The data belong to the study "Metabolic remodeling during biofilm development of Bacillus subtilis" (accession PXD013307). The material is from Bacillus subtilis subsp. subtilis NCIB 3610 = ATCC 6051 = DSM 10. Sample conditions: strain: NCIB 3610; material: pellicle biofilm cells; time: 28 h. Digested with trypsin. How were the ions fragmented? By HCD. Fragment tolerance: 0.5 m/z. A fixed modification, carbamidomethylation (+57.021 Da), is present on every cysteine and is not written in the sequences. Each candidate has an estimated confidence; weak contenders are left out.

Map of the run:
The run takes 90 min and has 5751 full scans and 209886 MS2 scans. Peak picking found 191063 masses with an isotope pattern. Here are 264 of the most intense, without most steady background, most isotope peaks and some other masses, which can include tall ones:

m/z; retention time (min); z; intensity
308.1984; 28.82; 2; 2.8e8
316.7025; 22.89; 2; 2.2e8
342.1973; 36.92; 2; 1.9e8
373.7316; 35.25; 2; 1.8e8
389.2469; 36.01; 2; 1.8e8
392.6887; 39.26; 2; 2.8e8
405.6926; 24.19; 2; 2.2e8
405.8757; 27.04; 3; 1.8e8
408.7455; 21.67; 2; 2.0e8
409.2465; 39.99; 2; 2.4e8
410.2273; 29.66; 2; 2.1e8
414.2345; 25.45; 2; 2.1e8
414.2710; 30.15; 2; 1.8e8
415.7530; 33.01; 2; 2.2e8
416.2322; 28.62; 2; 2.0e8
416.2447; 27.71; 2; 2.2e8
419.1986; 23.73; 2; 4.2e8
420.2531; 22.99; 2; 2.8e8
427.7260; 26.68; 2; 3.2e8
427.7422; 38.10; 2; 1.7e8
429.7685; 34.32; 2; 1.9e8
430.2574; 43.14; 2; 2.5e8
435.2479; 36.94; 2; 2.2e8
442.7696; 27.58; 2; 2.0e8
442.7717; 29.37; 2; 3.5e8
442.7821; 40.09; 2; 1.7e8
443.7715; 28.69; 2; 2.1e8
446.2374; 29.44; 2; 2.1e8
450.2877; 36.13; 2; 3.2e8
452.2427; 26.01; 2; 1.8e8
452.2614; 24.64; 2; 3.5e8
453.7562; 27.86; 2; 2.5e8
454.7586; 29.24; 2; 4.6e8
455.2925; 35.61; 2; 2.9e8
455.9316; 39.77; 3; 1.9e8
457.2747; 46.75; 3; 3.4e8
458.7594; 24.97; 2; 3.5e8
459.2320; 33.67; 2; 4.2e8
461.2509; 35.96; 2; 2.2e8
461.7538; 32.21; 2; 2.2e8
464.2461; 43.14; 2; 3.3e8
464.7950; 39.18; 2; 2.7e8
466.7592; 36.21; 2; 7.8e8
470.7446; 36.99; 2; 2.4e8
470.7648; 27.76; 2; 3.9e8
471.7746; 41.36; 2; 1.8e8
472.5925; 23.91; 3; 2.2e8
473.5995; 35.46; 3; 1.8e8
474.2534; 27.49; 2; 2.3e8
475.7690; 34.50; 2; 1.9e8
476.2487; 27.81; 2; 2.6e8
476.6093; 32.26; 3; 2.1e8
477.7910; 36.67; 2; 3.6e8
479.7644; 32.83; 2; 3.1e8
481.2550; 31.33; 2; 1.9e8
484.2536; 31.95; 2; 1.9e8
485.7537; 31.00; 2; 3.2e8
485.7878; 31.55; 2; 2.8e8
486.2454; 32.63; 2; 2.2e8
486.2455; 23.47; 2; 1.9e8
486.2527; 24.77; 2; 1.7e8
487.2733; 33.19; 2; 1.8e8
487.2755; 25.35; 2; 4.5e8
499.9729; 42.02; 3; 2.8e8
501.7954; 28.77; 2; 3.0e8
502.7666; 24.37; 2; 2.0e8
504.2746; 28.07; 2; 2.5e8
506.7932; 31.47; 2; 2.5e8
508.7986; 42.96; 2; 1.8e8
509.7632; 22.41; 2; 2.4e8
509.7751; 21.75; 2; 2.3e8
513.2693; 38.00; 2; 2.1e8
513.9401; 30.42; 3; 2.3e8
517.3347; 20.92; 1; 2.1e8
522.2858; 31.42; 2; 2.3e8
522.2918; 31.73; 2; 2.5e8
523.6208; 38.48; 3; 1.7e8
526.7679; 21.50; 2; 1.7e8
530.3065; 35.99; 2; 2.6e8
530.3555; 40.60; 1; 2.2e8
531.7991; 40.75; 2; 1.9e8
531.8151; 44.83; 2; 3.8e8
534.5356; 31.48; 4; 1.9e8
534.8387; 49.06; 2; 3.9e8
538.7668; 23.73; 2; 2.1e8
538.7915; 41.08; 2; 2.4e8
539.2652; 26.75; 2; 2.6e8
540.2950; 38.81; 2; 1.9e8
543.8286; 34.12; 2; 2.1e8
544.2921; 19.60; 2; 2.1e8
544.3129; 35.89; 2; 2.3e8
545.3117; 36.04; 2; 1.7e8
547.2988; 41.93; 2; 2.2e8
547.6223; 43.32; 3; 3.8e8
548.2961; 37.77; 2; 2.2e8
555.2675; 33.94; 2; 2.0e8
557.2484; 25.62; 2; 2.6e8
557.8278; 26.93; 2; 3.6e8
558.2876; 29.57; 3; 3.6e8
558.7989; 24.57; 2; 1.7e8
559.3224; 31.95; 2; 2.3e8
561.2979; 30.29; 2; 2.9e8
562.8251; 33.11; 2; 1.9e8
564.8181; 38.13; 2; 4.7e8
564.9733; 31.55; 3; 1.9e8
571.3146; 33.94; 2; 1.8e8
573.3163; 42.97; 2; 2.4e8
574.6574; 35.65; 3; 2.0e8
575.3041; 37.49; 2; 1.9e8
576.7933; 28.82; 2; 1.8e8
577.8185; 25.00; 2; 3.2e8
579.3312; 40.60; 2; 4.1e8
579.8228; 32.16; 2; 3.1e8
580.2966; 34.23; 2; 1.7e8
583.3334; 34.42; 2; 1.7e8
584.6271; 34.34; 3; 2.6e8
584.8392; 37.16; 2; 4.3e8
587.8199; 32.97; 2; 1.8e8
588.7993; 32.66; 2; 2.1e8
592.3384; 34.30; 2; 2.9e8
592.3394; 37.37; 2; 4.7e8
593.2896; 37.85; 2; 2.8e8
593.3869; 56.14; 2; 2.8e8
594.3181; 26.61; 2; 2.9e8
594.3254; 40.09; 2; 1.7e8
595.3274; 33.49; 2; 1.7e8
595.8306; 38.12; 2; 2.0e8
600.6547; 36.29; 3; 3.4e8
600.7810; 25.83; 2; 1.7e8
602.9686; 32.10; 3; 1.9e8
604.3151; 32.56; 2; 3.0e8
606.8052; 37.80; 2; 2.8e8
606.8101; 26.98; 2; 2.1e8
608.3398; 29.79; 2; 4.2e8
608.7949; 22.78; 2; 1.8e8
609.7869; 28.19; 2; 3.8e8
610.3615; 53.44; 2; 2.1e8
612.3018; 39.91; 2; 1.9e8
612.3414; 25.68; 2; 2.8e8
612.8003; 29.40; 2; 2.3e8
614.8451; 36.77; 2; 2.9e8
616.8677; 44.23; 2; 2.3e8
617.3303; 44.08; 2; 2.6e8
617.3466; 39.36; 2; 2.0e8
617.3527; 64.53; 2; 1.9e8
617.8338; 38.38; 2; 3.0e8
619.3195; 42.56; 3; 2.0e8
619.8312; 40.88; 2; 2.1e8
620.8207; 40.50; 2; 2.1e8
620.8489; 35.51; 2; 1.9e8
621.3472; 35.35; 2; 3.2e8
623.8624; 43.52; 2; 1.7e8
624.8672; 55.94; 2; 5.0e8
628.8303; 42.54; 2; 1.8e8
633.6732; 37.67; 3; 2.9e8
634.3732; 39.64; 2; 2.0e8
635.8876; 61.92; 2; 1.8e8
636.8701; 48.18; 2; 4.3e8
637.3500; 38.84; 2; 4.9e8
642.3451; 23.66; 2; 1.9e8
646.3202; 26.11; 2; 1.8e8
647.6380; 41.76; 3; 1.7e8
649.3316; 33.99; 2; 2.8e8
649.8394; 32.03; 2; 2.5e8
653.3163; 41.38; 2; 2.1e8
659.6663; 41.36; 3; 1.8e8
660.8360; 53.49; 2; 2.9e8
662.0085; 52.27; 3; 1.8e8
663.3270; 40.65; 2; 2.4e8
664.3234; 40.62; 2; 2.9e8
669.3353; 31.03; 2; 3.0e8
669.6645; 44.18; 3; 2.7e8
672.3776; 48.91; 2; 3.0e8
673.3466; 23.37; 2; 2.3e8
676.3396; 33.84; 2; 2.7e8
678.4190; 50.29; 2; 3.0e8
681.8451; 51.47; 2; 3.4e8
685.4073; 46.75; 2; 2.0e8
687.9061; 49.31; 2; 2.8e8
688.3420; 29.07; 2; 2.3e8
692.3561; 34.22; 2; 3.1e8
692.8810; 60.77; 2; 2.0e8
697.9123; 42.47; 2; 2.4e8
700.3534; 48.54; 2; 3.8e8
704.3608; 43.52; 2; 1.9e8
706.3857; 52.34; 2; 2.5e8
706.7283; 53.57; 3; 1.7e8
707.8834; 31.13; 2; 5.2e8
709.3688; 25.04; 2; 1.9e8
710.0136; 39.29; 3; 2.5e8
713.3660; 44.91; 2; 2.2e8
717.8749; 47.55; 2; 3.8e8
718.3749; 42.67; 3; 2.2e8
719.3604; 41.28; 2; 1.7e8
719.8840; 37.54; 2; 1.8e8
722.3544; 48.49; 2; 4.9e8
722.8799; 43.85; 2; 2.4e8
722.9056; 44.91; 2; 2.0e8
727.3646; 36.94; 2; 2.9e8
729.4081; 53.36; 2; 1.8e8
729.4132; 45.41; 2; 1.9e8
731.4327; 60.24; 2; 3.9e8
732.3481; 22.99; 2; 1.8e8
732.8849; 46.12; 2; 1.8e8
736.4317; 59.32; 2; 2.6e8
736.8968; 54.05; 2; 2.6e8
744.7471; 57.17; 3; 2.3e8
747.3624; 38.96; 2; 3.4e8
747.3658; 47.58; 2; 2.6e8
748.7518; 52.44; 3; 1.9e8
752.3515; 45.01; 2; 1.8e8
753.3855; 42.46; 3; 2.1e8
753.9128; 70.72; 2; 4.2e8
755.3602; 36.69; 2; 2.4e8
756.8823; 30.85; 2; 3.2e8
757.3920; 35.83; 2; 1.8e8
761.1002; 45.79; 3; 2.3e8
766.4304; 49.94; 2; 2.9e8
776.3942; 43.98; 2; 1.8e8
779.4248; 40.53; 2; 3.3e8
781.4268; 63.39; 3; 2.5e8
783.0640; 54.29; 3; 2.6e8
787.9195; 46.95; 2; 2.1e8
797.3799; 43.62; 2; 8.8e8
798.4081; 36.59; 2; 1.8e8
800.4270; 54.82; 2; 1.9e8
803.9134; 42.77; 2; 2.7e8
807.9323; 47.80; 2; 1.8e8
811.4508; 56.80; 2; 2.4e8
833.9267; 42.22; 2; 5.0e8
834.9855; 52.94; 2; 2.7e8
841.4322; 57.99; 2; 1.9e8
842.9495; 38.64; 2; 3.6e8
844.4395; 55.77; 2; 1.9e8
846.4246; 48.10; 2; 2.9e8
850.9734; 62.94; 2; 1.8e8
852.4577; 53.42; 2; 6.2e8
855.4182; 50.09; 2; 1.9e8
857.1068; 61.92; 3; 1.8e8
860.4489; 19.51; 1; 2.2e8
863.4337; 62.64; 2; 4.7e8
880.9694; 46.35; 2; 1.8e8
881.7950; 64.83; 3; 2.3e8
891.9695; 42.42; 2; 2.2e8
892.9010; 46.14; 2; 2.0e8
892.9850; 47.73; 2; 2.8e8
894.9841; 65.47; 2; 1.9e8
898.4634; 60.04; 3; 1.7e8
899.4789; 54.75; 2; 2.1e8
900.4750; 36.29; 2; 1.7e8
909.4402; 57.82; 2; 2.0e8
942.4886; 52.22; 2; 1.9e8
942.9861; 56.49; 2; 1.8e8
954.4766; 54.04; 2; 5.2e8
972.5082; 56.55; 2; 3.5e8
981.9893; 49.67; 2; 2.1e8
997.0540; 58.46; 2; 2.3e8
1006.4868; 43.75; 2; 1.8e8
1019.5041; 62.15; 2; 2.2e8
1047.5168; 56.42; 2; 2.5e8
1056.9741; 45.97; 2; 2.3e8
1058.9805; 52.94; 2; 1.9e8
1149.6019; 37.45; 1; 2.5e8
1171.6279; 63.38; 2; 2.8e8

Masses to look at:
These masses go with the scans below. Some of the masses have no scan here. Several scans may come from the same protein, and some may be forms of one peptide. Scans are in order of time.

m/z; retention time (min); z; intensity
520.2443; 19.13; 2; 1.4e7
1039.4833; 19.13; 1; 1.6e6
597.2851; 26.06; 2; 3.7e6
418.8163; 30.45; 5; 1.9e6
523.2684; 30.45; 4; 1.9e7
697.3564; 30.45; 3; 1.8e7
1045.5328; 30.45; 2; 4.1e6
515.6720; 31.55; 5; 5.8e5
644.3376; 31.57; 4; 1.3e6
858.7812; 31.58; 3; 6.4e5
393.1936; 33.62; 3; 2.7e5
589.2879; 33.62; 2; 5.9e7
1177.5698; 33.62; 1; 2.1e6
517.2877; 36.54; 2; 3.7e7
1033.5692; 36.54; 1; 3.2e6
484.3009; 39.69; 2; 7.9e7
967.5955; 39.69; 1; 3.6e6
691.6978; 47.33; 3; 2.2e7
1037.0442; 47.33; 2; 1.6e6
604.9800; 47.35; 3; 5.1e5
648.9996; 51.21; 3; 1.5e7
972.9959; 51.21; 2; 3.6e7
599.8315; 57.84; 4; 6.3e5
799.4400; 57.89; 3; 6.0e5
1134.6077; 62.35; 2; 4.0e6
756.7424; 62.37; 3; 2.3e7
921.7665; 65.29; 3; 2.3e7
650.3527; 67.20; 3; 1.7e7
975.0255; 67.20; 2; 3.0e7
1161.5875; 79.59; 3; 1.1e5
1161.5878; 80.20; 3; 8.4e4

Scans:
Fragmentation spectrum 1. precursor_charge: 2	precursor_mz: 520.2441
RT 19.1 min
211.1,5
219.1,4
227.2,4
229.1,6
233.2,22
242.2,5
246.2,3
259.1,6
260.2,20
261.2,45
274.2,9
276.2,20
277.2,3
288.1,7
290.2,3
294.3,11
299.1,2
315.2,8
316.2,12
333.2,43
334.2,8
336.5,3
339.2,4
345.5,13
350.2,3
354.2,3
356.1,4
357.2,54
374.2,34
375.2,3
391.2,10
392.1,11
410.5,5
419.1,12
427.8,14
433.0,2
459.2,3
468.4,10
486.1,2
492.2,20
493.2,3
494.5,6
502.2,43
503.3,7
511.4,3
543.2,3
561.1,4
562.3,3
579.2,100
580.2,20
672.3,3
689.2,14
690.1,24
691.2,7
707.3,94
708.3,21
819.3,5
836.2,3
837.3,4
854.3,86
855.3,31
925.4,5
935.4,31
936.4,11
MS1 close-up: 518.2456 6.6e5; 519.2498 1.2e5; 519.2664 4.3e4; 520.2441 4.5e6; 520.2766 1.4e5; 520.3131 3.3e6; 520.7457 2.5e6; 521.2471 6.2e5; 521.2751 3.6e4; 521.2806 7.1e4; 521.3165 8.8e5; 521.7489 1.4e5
Putative IDs:
* NAFQSTTDR: 99%
From: N-acetyl-S-alkylcysteine sulfoxide monooxygenase (cmoJ, O34974)
Labelled peaks: 315.2 is b3-H2O | 316.2 is b3-NH3 | 333.2 is b3 | 354.2 is y6++ | 391.2 is y3 | 427.8 is y7++ | 492.2 is y4 | 493.2 is y4 isotope | 561.1 is y5-H2O | 579.2 is y5 | 580.2 is y5 isotope | 689.2 is y6-H2O | 707.3 is y6 | 708.3 is y6 isotope | 836.2 is y7-H2O | 854.3 is y7 | 855.3 is y7 isotope | 925.4 is y8

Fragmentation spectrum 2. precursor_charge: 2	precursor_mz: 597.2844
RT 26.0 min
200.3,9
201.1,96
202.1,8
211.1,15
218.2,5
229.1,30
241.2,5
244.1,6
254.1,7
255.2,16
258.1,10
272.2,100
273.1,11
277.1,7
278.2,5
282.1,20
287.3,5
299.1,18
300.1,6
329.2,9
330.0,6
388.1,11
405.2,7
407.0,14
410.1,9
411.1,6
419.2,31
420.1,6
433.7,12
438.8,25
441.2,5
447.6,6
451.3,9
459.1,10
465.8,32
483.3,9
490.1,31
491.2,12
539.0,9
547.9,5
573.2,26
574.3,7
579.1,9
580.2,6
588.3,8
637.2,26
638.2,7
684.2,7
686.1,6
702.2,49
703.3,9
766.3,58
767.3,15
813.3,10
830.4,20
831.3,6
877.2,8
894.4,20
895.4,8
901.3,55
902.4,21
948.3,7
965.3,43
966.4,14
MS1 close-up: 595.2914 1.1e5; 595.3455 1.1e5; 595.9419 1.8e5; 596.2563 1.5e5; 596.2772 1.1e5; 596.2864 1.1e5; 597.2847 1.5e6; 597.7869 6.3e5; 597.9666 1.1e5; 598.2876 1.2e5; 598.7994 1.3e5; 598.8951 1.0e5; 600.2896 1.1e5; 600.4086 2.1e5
Putative IDs:
* EVAQEM[Oxidation]AFPR: 99%
From: N-acetyl-S-alkylcysteine sulfoxide monooxygenase (cmoJ, O34974)
Labelled peaks: 201.1 is a2 | 211.1 is b2-H2O | 229.1 is b2 | 254.1 is y2-H2O | 255.2 is y2-NH3 | 272.2 is y2 or a3 | 282.1 is b3-H2O | 410.1 is b4-H2O | 419.2 is y3 | 420.1 is y3 isotope | 447.6 is y7++ | 483.3 is y8++ | 490.1 is y4 | 491.2 is y4 isotope | 539.0 is b5-H2O | 588.3 is p-H2O++ | 637.2 is y5 | 638.2 is y5 isotope | 686.1 is b6-H2O | 766.3 is y6 | 767.3 is y6 isotope | 877.2 is y7-NH3 | 894.4 is y7 | 895.4 is y7 isotope | 948.3 is y8-NH3 | 965.3 is y8 | 966.4 is y8 isotope

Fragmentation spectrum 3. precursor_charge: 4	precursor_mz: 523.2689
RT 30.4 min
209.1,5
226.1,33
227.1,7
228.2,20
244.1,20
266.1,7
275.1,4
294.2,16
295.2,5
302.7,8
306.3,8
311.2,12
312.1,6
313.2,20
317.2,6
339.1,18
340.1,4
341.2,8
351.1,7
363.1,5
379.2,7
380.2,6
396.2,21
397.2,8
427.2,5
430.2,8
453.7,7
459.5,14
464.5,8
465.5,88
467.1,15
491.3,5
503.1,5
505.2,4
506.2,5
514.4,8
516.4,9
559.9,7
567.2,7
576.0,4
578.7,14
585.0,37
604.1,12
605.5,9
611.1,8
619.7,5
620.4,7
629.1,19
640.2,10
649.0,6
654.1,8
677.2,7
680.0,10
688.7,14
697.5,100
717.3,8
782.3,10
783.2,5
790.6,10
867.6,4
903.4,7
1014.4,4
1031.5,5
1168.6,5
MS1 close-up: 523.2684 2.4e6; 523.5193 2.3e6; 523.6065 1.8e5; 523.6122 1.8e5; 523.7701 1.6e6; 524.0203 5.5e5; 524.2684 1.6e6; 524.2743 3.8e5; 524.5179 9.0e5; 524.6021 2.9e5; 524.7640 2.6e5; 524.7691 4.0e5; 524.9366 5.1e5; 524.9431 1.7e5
Putative IDs:
* ENLGLGIPQHQSVLHSSHH: 99%
From: N-acetyl-S-alkylcysteine sulfoxide monooxygenase (cmoJ, O34974)
Labelled peaks: 226.1 is b2-H2O | 244.1 is b2 | 275.1 is y2-H2O | 302.7 is y5++ | 339.1 is b3-H2O | 396.2 is b4-H2O | 465.5 is y12+++ | 467.1 is y4 | 516.4 is y9++ | 567.2 is b6-NH3 | 578.7 is y16+++ | 585.0 is y10++ | 604.1 is y5 | 629.1 is b12-H2O++ | 688.7 is y12-H2O++ or y12-NH3++ | 697.5 is y12++ | 717.3 is y6 | 782.3 is y14++ | 867.6 is y16++ | 903.4 is y8 | 1031.5 is y9 | 1168.6 is y10

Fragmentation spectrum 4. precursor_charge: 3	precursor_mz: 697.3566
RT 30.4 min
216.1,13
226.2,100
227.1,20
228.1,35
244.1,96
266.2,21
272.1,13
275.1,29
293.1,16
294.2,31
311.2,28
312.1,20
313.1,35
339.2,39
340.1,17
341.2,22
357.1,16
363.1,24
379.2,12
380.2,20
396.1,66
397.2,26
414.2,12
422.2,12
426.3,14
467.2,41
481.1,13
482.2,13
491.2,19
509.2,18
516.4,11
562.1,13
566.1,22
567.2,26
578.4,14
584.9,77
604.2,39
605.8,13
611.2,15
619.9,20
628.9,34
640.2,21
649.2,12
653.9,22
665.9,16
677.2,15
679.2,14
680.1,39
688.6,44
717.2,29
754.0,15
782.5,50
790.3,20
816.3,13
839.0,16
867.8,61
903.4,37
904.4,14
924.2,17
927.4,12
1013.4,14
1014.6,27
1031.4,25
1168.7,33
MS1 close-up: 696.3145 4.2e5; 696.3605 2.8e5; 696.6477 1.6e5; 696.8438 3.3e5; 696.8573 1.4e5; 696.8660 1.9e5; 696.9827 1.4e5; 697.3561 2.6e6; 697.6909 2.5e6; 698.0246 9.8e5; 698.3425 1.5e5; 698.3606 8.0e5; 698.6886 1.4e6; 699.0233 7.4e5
Same neutral mass as scan 3, in a different charge state and at about the same time. Shared peaks include scan 3's y6, y8, y9, y9++, y10, y10++, y14++ and y16++.
Putative IDs:
* ENLGLGIPQHQSVLHSSHH: 99%
From: N-acetyl-S-alkylcysteine sulfoxide monooxygenase (cmoJ, O34974)
Labelled peaks: 216.1 is a2 | 244.1 is b2 | 275.1 is y2-H2O | 293.1 is y2 | 339.2 is b3-H2O | 357.1 is b3 | 380.2 is y3 | 396.1 is b4-H2O | 414.2 is b4 | 467.2 is y4 | 509.2 is b5-H2O | 516.4 is y9++ | 567.2 is b6-NH3 | 584.9 is y10++ | 604.2 is y5 | 628.9 is b12-H2O++ | 717.2 is y6 | 754.0 is y13++ | 782.5 is y14++ | 816.3 is y7 | 839.0 is y15++ | 867.8 is y16++ | 903.4 is y8 | 904.4 is y8 isotope | 924.2 is y17++ | 1013.4 is y9-H2O | 1031.4 is y9 | 1168.7 is y10

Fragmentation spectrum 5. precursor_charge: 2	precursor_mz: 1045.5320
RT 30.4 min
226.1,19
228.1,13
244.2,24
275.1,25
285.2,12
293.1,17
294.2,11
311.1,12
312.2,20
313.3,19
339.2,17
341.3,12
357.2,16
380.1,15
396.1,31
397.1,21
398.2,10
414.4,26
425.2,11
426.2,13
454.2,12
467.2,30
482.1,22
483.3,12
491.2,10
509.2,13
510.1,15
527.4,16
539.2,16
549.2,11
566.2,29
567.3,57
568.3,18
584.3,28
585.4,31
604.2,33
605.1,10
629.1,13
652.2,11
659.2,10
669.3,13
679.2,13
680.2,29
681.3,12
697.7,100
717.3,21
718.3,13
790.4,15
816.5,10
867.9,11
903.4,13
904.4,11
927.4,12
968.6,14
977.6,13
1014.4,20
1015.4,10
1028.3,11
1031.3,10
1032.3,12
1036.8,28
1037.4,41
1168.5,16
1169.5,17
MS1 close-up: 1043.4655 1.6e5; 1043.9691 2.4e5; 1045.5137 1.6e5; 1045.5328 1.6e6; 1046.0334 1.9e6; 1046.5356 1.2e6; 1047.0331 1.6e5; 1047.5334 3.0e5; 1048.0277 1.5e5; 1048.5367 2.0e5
The same neutral mass as scan 4, in a different charge state and at about the same time. Recurring here: scan 4's y3, y4, y5, y6, y7, y8, y9 and y10.
Putative IDs:
* ENLGLGIPQHQSVLHSSHH: 99%
From: N-acetyl-S-alkylcysteine sulfoxide monooxygenase (cmoJ, O34974)
Labelled peaks: 226.1 is b2-H2O | 244.2 is b2 | 275.1 is y2-H2O | 293.1 is y2 | 339.2 is b3-H2O | 357.2 is b3 | 380.1 is y3 | 396.1 is b4-H2O | 467.2 is y4 | 509.2 is b5-H2O | 510.1 is b5-NH3 | 527.4 is b5 | 566.2 is b6-H2O | 567.3 is b6-NH3 | 568.3 is b6-NH3 isotope | 584.3 is b6 | 604.2 is y5 | 605.1 is y5 isotope | 680.2 is b7-NH3 | 681.3 is b7-NH3 isotope | 697.7 is y12++ or b7 | 717.3 is y6 | 718.3 is y6 isotope | 816.5 is y7 | 903.4 is y8 | 1031.3 is y9 | 1036.8 is p-H2O++ | 1037.4 is p-NH3++ | 1168.5 is y10 | 1169.5 is b11-H2O

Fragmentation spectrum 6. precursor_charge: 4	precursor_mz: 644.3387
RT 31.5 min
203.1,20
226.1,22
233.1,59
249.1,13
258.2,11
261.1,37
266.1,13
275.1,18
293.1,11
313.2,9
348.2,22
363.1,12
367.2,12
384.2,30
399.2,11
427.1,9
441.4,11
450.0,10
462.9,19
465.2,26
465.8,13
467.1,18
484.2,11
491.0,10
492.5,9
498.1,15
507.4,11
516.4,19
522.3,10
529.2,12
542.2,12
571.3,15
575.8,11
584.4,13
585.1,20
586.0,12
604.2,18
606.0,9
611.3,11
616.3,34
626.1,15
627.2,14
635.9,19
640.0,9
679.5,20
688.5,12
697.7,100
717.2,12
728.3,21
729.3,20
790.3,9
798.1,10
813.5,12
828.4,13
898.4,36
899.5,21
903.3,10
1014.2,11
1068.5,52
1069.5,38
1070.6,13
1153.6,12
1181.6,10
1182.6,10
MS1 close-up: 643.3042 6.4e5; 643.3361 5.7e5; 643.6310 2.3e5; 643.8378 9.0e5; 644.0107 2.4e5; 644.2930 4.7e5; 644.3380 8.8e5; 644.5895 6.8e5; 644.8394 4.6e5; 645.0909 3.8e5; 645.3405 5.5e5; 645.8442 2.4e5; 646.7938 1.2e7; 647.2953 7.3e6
Against scan 5, this peptide measures about 484.28 Da heavier. Shared peaks include that scan's y2, y4, y5, y6 and y8. Shifted by that mass: that scan's b2 to 728.3 (b7 here), b6 to 1068.5 (b11 here).
Putative IDs:
* GGTLRENLGLGIPQHQSVLHSSHH: 99%
From: N-acetyl-S-alkylcysteine sulfoxide monooxygenase (cmoJ, O34974)
Labelled peaks: 293.1 is y2 | 467.1 is y4 | 604.2 is y5 | 616.3 is y17+++ | 697.7 is y12++ or y19+++ | 717.2 is y6 | 728.3 is b7 | 898.4 is b9 | 899.5 is b9 isotope | 903.3 is y8 | 1068.5 is b11 | 1069.5 is b11 isotope | 1181.6 is b12

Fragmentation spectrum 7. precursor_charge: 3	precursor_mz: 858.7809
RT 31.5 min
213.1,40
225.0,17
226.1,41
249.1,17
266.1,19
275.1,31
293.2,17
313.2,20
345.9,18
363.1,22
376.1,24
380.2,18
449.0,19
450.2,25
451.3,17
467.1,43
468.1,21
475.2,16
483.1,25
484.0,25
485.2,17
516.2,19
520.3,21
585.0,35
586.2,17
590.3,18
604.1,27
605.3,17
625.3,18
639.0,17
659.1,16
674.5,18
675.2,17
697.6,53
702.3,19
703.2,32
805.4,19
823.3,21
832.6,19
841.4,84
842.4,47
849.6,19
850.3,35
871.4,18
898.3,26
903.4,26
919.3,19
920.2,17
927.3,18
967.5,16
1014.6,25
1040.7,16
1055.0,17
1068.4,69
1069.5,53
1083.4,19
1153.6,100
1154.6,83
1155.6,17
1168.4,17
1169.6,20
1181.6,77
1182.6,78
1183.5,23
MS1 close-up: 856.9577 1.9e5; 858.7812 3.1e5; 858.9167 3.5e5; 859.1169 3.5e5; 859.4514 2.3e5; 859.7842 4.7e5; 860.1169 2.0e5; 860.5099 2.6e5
The same neutral mass as scan 6, at another charge and at about the same time. The peaks in common include scan 6's b9, b11, b12, y2, y4, y5 and y8.
Putative IDs:
* GGTLRENLGLGIPQHQSVLHSSHH: 99%
From: N-acetyl-S-alkylcysteine sulfoxide monooxygenase (cmoJ, O34974)
Labelled peaks: 275.1 is y2-H2O | 293.2 is y2 | 380.2 is y3 | 467.1 is y4 | 585.0 is y10++ | 604.1 is y5 | 697.6 is y12++ or y19+++ | 823.3 is b8-H2O | 841.4 is b8 | 842.4 is b8 isotope | 898.3 is b9 | 903.4 is y8 | 1068.4 is b11 | 1069.5 is b11 isotope | 1168.4 is y10 | 1181.6 is b12

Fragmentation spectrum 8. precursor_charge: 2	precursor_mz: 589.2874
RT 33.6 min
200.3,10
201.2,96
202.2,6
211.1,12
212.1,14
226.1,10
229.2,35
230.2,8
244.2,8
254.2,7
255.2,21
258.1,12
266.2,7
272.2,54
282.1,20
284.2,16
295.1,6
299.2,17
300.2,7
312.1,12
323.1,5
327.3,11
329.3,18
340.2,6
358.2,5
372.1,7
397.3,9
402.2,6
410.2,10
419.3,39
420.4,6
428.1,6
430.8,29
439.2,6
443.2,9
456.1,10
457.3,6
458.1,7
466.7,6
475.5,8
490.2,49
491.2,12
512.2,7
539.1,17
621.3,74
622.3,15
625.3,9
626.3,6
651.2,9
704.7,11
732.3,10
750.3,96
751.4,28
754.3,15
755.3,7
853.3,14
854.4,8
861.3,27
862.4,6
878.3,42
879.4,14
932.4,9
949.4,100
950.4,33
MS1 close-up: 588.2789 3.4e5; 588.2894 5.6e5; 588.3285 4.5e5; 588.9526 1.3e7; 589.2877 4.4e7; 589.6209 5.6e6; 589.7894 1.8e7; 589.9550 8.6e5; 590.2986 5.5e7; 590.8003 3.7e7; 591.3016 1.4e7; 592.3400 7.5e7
Relative to scan 2, the neutral mass is about 15.99 Da lighter. Shared peaks include scan 2's b2, y3 and y4. Shifted by that mass: that scan's y5 to 621.3, y6 to 750.3, y7 to 878.3, y8 to 949.4.
Putative IDs:
* EVAQEMAFPR: 99%
From: N-acetyl-S-alkylcysteine sulfoxide monooxygenase (cmoJ, O34974)
Labelled peaks: 201.2 is a2 | 211.1 is b2-H2O | 229.2 is b2 | 254.2 is y2-H2O | 255.2 is y2-NH3 | 272.2 is y2 or a3 | 282.1 is b3-H2O | 402.2 is y3-NH3 | 410.2 is b4-H2O | 419.3 is y3 | 420.4 is y3 isotope | 428.1 is b4 | 490.2 is y4 | 491.2 is y4 isotope | 539.1 is b5-H2O | 621.3 is y5 | 622.3 is y5 isotope | 732.3 is y6-H2O | 750.3 is y6 | 751.4 is y6 isotope | 861.3 is y7-NH3 | 862.4 is y7-NH3 isotope | 878.3 is y7 | 879.4 is y7 isotope | 932.4 is y8-NH3 | 949.4 is y8 | 950.4 is y8 isotope

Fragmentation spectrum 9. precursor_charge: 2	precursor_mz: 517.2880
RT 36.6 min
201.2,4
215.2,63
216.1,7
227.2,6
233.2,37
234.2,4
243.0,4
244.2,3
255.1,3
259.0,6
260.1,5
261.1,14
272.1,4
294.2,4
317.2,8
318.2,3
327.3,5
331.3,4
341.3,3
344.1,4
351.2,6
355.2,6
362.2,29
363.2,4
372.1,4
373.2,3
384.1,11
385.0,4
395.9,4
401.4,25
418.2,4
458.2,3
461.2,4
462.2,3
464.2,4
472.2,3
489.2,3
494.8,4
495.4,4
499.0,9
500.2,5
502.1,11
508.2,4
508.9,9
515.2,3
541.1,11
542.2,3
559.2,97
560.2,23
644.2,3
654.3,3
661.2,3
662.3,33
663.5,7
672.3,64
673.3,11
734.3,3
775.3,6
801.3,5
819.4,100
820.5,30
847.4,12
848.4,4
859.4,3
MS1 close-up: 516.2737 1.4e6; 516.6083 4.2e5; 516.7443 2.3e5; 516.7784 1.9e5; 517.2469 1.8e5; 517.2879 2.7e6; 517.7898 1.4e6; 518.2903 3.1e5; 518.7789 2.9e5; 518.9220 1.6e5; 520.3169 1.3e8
Putative IDs:
* TLFIGTPER: 99%
From: N-acetyl-S-alkylcysteine sulfoxide monooxygenase (cmoJ, O34974)
Labelled peaks: 215.2 is b2 | 344.1 is b3-H2O | 362.2 is b3 | 363.2 is b3 isotope | 384.1 is y3-NH3 | 385.0 is y3-NH3 isotope | 401.4 is y3 or y7-H2O++ | 502.1 is y4 | 541.1 is y5-H2O | 559.2 is y5 | 560.2 is y5 isotope | 654.3 is y6-H2O | 672.3 is y6 | 673.3 is y6 isotope | 801.3 is y7-H2O | 819.4 is y7 | 820.5 is y7 isotope | 859.4 is b8

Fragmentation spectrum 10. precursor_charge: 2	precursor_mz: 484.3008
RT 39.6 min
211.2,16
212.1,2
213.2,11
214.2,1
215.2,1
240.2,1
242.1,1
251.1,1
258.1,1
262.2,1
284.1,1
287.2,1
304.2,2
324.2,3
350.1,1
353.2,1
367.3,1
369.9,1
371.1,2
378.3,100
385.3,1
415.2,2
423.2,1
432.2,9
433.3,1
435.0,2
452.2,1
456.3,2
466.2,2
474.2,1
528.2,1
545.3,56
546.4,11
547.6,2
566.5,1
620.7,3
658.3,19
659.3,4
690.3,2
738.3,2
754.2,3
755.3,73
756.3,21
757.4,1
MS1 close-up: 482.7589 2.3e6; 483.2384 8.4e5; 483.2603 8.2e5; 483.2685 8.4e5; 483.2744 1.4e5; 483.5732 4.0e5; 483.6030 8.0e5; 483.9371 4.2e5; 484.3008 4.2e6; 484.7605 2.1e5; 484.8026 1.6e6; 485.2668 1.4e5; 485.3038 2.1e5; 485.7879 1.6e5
Putative IDs:
* VIPILQER: 99%
From: N-acetyl-S-alkylcysteine sulfoxide monooxygenase (cmoJ, O34974)
Labelled peaks: 213.2 is b2 | 378.3 is y6++ | 432.2 is y3 | 433.3 is y3 isotope | 435.0 is y7++ | 545.3 is y4 | 546.4 is y4 isotope | 658.3 is y5 | 659.3 is y5 isotope | 738.3 is y6-NH3 | 755.3 is y6 | 756.3 is y6 isotope

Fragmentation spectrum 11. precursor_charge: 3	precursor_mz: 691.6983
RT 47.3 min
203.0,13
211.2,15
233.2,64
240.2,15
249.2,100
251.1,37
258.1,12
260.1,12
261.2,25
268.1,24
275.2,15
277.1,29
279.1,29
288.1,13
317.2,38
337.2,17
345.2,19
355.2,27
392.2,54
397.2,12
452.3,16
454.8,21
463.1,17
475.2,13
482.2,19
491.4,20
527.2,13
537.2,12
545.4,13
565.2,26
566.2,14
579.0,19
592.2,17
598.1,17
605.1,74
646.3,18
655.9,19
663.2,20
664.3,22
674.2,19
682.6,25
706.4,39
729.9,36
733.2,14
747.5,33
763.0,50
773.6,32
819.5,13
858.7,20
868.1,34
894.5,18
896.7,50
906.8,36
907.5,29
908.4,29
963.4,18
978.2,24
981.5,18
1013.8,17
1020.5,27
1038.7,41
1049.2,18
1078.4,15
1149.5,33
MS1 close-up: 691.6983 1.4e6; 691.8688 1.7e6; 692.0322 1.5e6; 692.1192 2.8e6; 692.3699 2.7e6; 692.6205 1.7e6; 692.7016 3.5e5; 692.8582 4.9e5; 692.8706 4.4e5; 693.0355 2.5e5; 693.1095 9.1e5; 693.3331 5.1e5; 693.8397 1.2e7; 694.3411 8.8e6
Putative IDs:
* IFPGISPIVADTEEEAEKK: 99%
From: N-acetyl-S-alkylcysteine sulfoxide monooxygenase (cmoJ, O34974)
Labelled peaks: 233.2 is a2 | 258.1 is y2-NH3 | 261.2 is b2 | 275.2 is y2 | 397.2 is b4-H2O | 463.1 is b9++ | 475.2 is y4 | 482.2 is y8++ | 605.1 is y17+++ | 729.9 is y13++ | 733.2 is y6 | 773.6 is y14++ | 858.7 is y16++ | 906.8 is y17++ | 963.4 is y8 | 1078.4 is y9 | 1149.5 is y10

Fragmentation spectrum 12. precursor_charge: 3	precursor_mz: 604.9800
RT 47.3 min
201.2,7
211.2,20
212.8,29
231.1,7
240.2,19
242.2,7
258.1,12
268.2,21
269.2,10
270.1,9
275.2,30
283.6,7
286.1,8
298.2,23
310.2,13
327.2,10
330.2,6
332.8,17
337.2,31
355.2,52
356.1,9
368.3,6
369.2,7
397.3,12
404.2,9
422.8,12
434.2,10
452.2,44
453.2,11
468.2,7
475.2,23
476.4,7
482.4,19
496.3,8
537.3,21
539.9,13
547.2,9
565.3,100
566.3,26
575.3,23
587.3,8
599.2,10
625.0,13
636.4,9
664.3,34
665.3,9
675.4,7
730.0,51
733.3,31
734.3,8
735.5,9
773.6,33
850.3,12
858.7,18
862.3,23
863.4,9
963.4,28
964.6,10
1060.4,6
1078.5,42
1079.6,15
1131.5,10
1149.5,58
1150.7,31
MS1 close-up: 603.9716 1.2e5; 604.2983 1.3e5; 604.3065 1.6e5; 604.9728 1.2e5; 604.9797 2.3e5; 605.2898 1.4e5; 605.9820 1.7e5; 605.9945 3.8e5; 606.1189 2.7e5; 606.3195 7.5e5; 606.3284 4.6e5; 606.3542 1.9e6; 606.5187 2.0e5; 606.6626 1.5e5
Relative to scan 11, the neutral mass is about 260.15 Da lighter. The two peak together, so the shorter may have broken off the longer in the ion source. Shared peaks include that scan's y6, y8, y8++, y9, y10, y13++, y14++ and y16++. Shifted by that mass, divided by the ion's charge: scan 11's b9++ to 332.8 (b7++ here).
Putative IDs:
* PGISPIVADTEEEAEKK: 99%
From: N-acetyl-S-alkylcysteine sulfoxide monooxygenase (cmoJ, O34974)
Labelled peaks: 258.1 is y2-NH3 | 268.2 is b3 | 275.2 is y2 | 332.8 is b7++ | 337.2 is b4-H2O | 355.2 is b4 | 356.1 is b4 isotope | 368.3 is b8++ | 404.2 is y3 | 434.2 is b5-H2O | 452.2 is b5 | 453.2 is b5 isotope | 475.2 is y4 | 476.4 is b10++ | 482.4 is y8++ | 537.3 is a6 | 539.9 is y9++ | 547.2 is b6-H2O | 565.3 is b6 | 566.3 is b6 isotope | 575.3 is y10++ | 587.3 is y5-NH3 | 599.2 is p-H2O+++ | 625.0 is y11++ | 636.4 is a7 | 664.3 is b7 | 665.3 is b7 isotope | 730.0 is y13++ | 733.3 is y6 | 734.3 is y6 isotope | 773.6 is y14++ | 858.7 is y16++ | 862.3 is y7 | 863.4 is y7 isotope | 963.4 is y8 | 1060.4 is y9-H2O | 1078.5 is y9 | 1079.6 is y9 isotope | 1131.5 is y10-H2O | 1149.5 is y10

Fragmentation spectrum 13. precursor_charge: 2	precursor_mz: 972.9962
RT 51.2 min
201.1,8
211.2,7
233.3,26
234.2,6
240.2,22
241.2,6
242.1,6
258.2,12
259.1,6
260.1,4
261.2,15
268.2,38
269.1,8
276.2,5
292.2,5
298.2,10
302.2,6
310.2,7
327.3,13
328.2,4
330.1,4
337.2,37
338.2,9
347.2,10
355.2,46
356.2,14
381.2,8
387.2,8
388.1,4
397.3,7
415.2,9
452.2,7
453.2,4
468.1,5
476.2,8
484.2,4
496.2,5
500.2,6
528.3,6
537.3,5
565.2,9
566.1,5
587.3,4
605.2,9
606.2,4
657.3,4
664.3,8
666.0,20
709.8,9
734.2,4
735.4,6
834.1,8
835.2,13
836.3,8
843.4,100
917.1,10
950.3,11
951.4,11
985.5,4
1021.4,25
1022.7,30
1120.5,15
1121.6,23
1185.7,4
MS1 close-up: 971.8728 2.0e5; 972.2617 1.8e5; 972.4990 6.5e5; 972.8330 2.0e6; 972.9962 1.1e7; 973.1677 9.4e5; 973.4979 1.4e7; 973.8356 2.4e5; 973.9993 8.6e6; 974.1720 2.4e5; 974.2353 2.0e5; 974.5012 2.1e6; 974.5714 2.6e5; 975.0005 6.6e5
Against scan 11, the neutral mass is about 128.10 Da lighter. The peaks in common include that scan's b2. Shifted by that mass: scan 11's y4 to 347.2 (y3 here), y6 to 605.2 (y5 here), y8 to 835.2 (y7 here), y9 to 950.3 (y8 here), y10 to 1021.4 (y9 here).
Putative IDs:
* IFPGISPIVADTEEEAEK: 99%
From: N-acetyl-S-alkylcysteine sulfoxide monooxygenase (cmoJ, O34974)
Labelled peaks: 233.3 is a2 | 258.2 is y2-H2O | 261.2 is b2 | 276.2 is y2 | 347.2 is y3 | 387.2 is a4 | 397.3 is b4-H2O | 415.2 is b4 | 476.2 is y4 | 500.2 is a5 | 528.3 is b5 | 605.2 is y5 | 606.2 is y5 isotope | 666.0 is y12++ | 709.8 is y13++ | 734.2 is y6 | 834.1 is y16-H2O++ | 835.2 is y7 | 836.3 is y7 isotope | 950.3 is y8 | 1021.4 is y9 | 1120.5 is y10

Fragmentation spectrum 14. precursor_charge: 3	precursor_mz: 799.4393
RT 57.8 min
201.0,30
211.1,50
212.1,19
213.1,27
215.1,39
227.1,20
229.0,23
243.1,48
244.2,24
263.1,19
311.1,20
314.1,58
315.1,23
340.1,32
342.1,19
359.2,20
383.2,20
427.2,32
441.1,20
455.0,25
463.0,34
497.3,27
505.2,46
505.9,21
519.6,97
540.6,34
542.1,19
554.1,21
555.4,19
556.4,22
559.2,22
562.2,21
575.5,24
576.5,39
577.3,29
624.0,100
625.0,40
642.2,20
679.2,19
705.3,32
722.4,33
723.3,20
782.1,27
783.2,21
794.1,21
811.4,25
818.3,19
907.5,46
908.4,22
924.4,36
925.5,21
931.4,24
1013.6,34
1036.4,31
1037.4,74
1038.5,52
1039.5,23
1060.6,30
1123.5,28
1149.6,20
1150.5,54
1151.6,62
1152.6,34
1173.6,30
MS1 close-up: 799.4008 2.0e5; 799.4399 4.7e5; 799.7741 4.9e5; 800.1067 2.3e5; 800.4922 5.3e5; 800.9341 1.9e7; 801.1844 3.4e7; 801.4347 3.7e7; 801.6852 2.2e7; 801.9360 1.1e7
Putative IDs:
* KYREFAELIPIENAVTYLAR: 90%
From: N-acetyl-S-alkylcysteine sulfoxide monooxygenase (cmoJ, O34974)
Labelled peaks: 229.0 is y2-NH3 | 342.1 is y3-NH3 | 359.2 is y3 | 463.0 is b7++ | 559.2 is b4-H2O or b14+++ | 575.5 is y10++ | 624.0 is y11++ | 722.4 is y6 | 723.3 is y6 isotope | 907.5 is y8 | 908.4 is y8 isotope | 924.4 is b7 | 925.5 is b7 isotope | 1036.4 is y9 | 1037.4 is b8 | 1038.5 is b8 isotope | 1149.6 is y10 | 1150.5 is b9

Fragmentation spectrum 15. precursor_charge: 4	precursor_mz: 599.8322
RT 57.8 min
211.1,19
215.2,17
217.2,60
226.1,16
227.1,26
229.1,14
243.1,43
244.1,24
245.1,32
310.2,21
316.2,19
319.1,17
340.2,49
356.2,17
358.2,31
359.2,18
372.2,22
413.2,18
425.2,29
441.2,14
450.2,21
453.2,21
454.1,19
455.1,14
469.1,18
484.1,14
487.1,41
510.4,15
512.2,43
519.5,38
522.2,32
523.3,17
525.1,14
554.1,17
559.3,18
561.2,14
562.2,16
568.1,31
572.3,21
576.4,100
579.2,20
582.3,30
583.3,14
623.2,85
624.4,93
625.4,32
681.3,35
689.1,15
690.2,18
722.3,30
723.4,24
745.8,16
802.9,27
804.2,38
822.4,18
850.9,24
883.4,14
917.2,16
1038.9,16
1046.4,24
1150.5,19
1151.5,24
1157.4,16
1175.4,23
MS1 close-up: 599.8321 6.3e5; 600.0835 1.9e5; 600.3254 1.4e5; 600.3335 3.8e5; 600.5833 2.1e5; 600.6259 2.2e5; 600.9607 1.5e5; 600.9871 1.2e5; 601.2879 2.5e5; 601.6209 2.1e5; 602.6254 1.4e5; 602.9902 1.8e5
Putative IDs:
* KYREFAELIPIENAVTYLAR: 99%
From: N-acetyl-S-alkylcysteine sulfoxide monooxygenase (cmoJ, O34974)
Labelled peaks: 229.1 is y2-NH3 | 519.5 is b8++ | 522.2 is y4 | 623.2 is y5 | 624.4 is b10++ | 681.3 is b11++ | 722.3 is y6 | 745.8 is b12++ | 802.9 is b13++ | 1150.5 is b9

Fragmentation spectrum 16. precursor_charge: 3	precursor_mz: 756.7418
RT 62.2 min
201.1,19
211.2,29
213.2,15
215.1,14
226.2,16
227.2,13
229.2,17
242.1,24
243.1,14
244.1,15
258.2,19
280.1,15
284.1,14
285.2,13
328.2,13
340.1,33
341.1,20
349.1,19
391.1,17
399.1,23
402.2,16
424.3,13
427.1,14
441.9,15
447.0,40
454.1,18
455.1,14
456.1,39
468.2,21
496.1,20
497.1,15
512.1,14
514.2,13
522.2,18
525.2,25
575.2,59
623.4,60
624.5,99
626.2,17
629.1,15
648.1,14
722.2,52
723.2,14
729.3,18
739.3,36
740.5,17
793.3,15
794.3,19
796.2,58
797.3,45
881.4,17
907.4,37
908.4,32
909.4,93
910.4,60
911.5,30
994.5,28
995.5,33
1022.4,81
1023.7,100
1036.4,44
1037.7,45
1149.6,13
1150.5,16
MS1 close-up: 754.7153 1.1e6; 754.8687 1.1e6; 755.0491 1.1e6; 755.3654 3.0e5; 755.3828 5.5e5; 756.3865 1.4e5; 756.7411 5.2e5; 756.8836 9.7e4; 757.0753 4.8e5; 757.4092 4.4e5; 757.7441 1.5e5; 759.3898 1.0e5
Compared with scan 14, this peptide measures about 128.09 Da lighter. Shared peaks include that scan's y6, y8, y9, y10 and y10++. Moved by the same mass: scan 14's b7 to 796.2 (b6 here), b8 to 909.4 (b7 here), b9 to 1022.4 (b8 here).
Putative IDs:
* YREFAELIPIENAVTYLAR: 99%
From: N-acetyl-S-alkylcysteine sulfoxide monooxygenase (cmoJ, O34974)
Labelled peaks: 522.2 is y4 | 575.2 is y10++ | 623.4 is y5 | 722.2 is y6 | 723.2 is y6 isotope | 729.3 is b12-H2O++ | 793.3 is y7 | 796.2 is b6 | 881.4 is a7 | 907.4 is y8 | 909.4 is b7 | 994.5 is a8 | 1022.4 is b8 | 1036.4 is y9 | 1149.6 is y10

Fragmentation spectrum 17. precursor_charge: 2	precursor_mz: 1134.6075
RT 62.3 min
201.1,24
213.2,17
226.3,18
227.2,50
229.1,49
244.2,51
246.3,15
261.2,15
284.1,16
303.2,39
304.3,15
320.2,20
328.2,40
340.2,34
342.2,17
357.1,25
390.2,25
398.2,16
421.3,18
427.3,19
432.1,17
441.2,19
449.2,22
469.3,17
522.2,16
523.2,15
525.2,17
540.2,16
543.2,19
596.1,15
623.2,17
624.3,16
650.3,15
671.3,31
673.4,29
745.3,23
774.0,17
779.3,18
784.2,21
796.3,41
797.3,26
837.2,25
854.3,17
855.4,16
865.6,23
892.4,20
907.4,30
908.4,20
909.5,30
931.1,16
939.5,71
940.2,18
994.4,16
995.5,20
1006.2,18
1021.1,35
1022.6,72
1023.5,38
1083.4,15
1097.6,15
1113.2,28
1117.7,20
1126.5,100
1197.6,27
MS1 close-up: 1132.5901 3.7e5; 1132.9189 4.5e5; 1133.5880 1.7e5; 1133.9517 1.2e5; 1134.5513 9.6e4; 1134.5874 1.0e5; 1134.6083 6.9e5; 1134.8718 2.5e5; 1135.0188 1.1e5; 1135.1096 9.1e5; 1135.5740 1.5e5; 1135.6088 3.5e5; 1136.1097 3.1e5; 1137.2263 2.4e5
The same neutral mass as scan 16, at another charge and at about the same time. Shared peaks include scan 16's b6, b7, b8, y4, y5 and y8.
Putative IDs:
* YREFAELIPIENAVTYLAR: 99%
From: N-acetyl-S-alkylcysteine sulfoxide monooxygenase (cmoJ, O34974)
Labelled peaks: 246.3 is y2 | 303.2 is b2-NH3 | 320.2 is b2 | 342.2 is y3-NH3 | 421.3 is a3 | 432.1 is b3-NH3 | 449.2 is b3 | 522.2 is y4 | 596.1 is b4 | 623.2 is y5 | 650.3 is b5-NH3 | 779.3 is b6-NH3 | 796.3 is b6 | 797.3 is b6 isotope | 837.2 is y15++ | 892.4 is b7-NH3 | 907.4 is y8 | 908.4 is y8 isotope | 909.5 is b7 | 994.4 is a8 | 1022.6 is b8 | 1023.5 is b8 isotope | 1126.5 is p-NH3++

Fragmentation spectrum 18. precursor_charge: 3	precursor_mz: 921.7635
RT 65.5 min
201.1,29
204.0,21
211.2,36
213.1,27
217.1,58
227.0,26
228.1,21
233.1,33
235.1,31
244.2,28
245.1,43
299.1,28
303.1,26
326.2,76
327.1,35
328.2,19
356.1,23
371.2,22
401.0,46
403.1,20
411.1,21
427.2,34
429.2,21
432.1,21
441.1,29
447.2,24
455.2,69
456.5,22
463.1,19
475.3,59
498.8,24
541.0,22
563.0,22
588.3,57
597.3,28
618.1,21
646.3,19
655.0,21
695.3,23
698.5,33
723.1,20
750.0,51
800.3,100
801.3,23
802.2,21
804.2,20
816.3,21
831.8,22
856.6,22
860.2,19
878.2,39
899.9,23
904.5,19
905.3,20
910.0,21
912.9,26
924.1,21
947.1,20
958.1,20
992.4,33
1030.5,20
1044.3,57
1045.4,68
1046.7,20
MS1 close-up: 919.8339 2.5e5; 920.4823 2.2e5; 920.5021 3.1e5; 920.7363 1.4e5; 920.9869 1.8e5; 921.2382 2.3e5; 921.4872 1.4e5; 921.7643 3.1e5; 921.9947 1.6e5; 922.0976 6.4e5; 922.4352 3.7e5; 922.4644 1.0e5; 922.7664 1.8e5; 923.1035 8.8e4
Putative IDs:
* FFDDYDLSVYPLDEPFPDIGDVGK: 90%
From: N-acetyl-S-alkylcysteine sulfoxide monooxygenase (cmoJ, O34974)
Labelled peaks: 204.0 is y2 | 303.1 is y3 | 475.3 is y5 | 588.3 is y6 | 750.0 is y14++ | 800.3 is y8 | 801.3 is y8 isotope | 831.8 is y15++ | 860.2 is b14++ | 899.9 is b15-H2O++ | 1044.3 is y10

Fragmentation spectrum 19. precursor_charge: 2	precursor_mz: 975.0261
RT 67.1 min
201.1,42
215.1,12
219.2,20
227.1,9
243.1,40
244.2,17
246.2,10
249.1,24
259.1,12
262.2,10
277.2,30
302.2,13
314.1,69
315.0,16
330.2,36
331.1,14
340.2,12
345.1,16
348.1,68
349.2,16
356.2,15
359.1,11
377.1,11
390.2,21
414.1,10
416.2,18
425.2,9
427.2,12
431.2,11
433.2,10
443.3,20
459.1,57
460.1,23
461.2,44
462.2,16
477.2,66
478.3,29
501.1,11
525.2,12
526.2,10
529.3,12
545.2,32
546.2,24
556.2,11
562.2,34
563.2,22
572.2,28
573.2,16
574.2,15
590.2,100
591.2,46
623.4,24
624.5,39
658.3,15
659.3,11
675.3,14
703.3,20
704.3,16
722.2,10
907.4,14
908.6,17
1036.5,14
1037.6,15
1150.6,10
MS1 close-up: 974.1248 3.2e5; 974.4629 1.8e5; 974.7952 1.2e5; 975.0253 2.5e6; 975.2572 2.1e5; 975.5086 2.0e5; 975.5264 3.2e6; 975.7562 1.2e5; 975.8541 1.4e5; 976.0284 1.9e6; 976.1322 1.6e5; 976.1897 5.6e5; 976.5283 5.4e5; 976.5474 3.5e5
Relative to scan 17, this peptide measures about 319.16 Da lighter. Recurring here: that scan's y2, y5 and y8. Shifted by that mass: scan 17's b4 to 277.2 (b2 here), b6 to 477.2 (b4 here), b7 to 590.2 (b5 here), b8 to 703.3 (b6 here).
Putative IDs:
* EFAELIPIENAVTYLAR: 99%
From: N-acetyl-S-alkylcysteine sulfoxide monooxygenase (cmoJ, O34974)
Labelled peaks: 246.2 is y2 | 249.1 is a2 | 259.1 is b2-H2O | 277.2 is b2 | 330.2 is b3-H2O | 348.1 is b3 | 359.1 is y3 | 459.1 is b4-H2O | 460.1 is b4-H2O isotope | 477.2 is b4 | 562.2 is a5 | 572.2 is b5-H2O | 590.2 is b5 | 591.2 is b5 isotope | 623.4 is y5 | 675.3 is a6 | 703.3 is b6 | 722.2 is y6 | 907.4 is y8 | 1036.5 is y9

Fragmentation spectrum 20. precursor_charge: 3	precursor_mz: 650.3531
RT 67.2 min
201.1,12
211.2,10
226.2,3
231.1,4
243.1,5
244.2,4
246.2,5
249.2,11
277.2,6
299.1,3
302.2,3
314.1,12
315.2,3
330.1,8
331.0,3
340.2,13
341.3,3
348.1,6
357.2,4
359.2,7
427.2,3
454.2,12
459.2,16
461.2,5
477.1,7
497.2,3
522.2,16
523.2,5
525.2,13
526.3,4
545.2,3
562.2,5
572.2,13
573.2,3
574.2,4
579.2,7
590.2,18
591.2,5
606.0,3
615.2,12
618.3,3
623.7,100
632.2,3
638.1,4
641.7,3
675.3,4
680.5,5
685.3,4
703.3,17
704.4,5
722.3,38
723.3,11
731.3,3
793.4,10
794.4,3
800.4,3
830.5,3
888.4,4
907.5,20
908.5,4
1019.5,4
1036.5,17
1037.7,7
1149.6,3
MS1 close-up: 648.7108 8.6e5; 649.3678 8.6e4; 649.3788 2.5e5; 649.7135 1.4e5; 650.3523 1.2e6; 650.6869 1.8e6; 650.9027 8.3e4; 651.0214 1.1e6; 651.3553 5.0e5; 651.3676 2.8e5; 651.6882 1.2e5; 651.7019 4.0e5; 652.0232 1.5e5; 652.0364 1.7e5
The same neutral mass as scan 19, at another charge and at about the same time. The peaks in common include that scan's b4, b5, b6, y2, y3, y6, y8 and y9.
Putative IDs:
* EFAELIPIENAVTYLAR: 99%
From: N-acetyl-S-alkylcysteine sulfoxide monooxygenase (cmoJ, O34974)
Labelled peaks: 246.2 is y2 | 249.2 is a2 | 277.2 is b2 | 330.1 is b3-H2O | 348.1 is b3 | 359.2 is y3 | 454.2 is y8++ | 459.2 is b4-H2O | 477.1 is b4 | 522.2 is y4 | 523.2 is y4 isotope | 562.2 is a5 | 572.2 is b5-H2O | 573.2 is b5-H2O isotope | 590.2 is b5 | 591.2 is b5 isotope | 615.2 is y11-NH3++ or y11-H2O++ | 623.7 is y11++ | 675.3 is a6 | 680.5 is y12++ | 685.3 is b6-H2O | 703.3 is b6 | 722.3 is y6 | 723.3 is y6 isotope | 793.4 is y7 | 794.4 is y7 isotope | 800.4 is b7 | 907.5 is y8 | 908.5 is y8 isotope | 1019.5 is y9-NH3 | 1036.5 is y9 | 1037.7 is y9 isotope | 1149.6 is y10

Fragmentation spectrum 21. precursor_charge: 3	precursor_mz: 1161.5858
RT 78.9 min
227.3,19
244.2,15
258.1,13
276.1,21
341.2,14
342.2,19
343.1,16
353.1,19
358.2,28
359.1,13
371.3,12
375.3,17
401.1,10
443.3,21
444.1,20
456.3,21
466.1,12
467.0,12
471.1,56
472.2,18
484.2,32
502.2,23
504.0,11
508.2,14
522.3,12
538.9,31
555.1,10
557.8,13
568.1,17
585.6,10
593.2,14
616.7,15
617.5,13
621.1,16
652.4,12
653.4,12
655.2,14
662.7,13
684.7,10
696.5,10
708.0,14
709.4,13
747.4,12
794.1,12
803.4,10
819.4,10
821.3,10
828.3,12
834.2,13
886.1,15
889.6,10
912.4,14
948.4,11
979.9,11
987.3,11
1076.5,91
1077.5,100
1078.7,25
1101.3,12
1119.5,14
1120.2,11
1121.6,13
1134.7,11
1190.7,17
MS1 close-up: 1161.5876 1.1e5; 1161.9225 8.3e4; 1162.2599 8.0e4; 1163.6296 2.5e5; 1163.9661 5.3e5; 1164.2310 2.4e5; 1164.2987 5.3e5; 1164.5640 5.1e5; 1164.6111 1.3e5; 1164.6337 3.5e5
Putative IDs:
* VASLIETWFNAEAADGFIVGSDIPGTLDAFVEK: 90%
From: N-acetyl-S-alkylcysteine sulfoxide monooxygenase (cmoJ, O34974)
Labelled peaks: 258.1 is b3 | 276.1 is y2 | 353.1 is b4-H2O | 371.3 is b4 | 375.3 is y3 | 484.2 is b5 | 522.3 is y4 | 538.9 is y10++ | 593.2 is y5 | 696.5 is y13++ or b7-H2O | 803.4 is y7-H2O | 821.3 is y7 | 1076.5 is y10

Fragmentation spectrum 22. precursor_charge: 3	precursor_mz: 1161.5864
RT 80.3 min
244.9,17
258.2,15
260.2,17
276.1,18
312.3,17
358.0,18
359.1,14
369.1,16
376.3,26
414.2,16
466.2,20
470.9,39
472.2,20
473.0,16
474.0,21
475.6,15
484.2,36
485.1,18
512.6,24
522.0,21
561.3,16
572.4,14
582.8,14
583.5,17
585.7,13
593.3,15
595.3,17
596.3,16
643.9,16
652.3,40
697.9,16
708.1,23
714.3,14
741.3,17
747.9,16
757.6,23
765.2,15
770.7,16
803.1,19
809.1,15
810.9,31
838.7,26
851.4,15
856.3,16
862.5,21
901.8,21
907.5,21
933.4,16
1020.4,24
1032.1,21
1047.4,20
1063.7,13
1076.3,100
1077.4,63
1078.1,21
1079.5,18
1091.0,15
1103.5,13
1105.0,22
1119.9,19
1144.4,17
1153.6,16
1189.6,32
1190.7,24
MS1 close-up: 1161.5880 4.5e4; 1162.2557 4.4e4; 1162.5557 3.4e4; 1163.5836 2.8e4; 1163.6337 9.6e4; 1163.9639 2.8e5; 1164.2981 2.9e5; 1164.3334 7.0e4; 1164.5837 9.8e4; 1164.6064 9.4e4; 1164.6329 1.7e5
The same precursor as scan 21. The peaks in common include that scan's b5, y2, y4, y5 and y10.
Putative IDs:
* VASLIETWFNAEAADGFIVGSDIPGTLDAFVEK: 90%
From: N-acetyl-S-alkylcysteine sulfoxide monooxygenase (cmoJ, O34974)
Labelled peaks: 276.1 is y2 | 484.2 is b5 | 522.0 is y4 | 593.3 is y5 | 595.3 is y11++ or b6-H2O | 708.1 is y6 | 714.3 is b7 | 838.7 is b16++ | 1047.4 is b9 | 1076.3 is y10 | 1077.4 is y10 isotope | 1144.4 is b10-NH3 | 1189.6 is y11 | 1190.7 is y11 isotope

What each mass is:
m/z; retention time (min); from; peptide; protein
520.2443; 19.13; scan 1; NAFQSTTDR; cmoJ
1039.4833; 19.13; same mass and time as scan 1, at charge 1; NAFQSTTDR; cmoJ
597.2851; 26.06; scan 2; EVAQEM[Oxidation]AFPR; cmoJ
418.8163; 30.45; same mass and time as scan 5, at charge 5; ENLGLGIPQHQSVLHSSHH; cmoJ
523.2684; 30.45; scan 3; ENLGLGIPQHQSVLHSSHH; cmoJ
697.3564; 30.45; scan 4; ENLGLGIPQHQSVLHSSHH; cmoJ
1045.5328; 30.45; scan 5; ENLGLGIPQHQSVLHSSHH; cmoJ
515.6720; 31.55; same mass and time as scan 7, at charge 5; GGTLRENLGLGIPQHQSVLHSSHH; cmoJ
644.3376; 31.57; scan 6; GGTLRENLGLGIPQHQSVLHSSHH; cmoJ
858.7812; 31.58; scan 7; GGTLRENLGLGIPQHQSVLHSSHH; cmoJ
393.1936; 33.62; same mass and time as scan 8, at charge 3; EVAQEMAFPR; cmoJ
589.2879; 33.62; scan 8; EVAQEMAFPR; cmoJ
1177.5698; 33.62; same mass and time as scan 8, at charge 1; EVAQEMAFPR; cmoJ
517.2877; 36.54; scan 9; TLFIGTPER; cmoJ
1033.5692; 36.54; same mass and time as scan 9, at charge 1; TLFIGTPER; cmoJ
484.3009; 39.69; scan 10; VIPILQER; cmoJ
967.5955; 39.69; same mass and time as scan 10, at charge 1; VIPILQER; cmoJ
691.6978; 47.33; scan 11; IFPGISPIVADTEEEAEKK; cmoJ
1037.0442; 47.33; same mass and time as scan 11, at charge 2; IFPGISPIVADTEEEAEKK; cmoJ
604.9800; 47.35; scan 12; PGISPIVADTEEEAEKK; cmoJ
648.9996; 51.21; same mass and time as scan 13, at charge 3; IFPGISPIVADTEEEAEK; cmoJ
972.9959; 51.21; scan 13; IFPGISPIVADTEEEAEK; cmoJ
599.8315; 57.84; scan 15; KYREFAELIPIENAVTYLAR; cmoJ
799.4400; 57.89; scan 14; KYREFAELIPIENAVTYLAR; cmoJ
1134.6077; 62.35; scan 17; YREFAELIPIENAVTYLAR; cmoJ
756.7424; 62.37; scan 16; YREFAELIPIENAVTYLAR; cmoJ
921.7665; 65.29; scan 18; FFDDYDLSVYPLDEPFPDIGDVGK; cmoJ
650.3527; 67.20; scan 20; EFAELIPIENAVTYLAR; cmoJ
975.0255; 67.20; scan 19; EFAELIPIENAVTYLAR; cmoJ
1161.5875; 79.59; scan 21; VASLIETWFNAEAADGFIVGSDIPGTLDAFVEK; cmoJ
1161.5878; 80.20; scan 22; VASLIETWFNAEAADGFIVGSDIPGTLDAFVEK; cmoJ

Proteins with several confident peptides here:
- Scans 1, 2, 3, 4, 5, 6, 7, 8, 9, 10, 11, 12, 13, 14, 15, 16, 17, 18, 19, 20, 21 and 22: 14 peptides of N-acetyl-S-alkylcysteine sulfoxide monooxygenase (cmoJ, O34974). These scans cover residues 267-337, 351-410 and 419-442 of its 442 residues.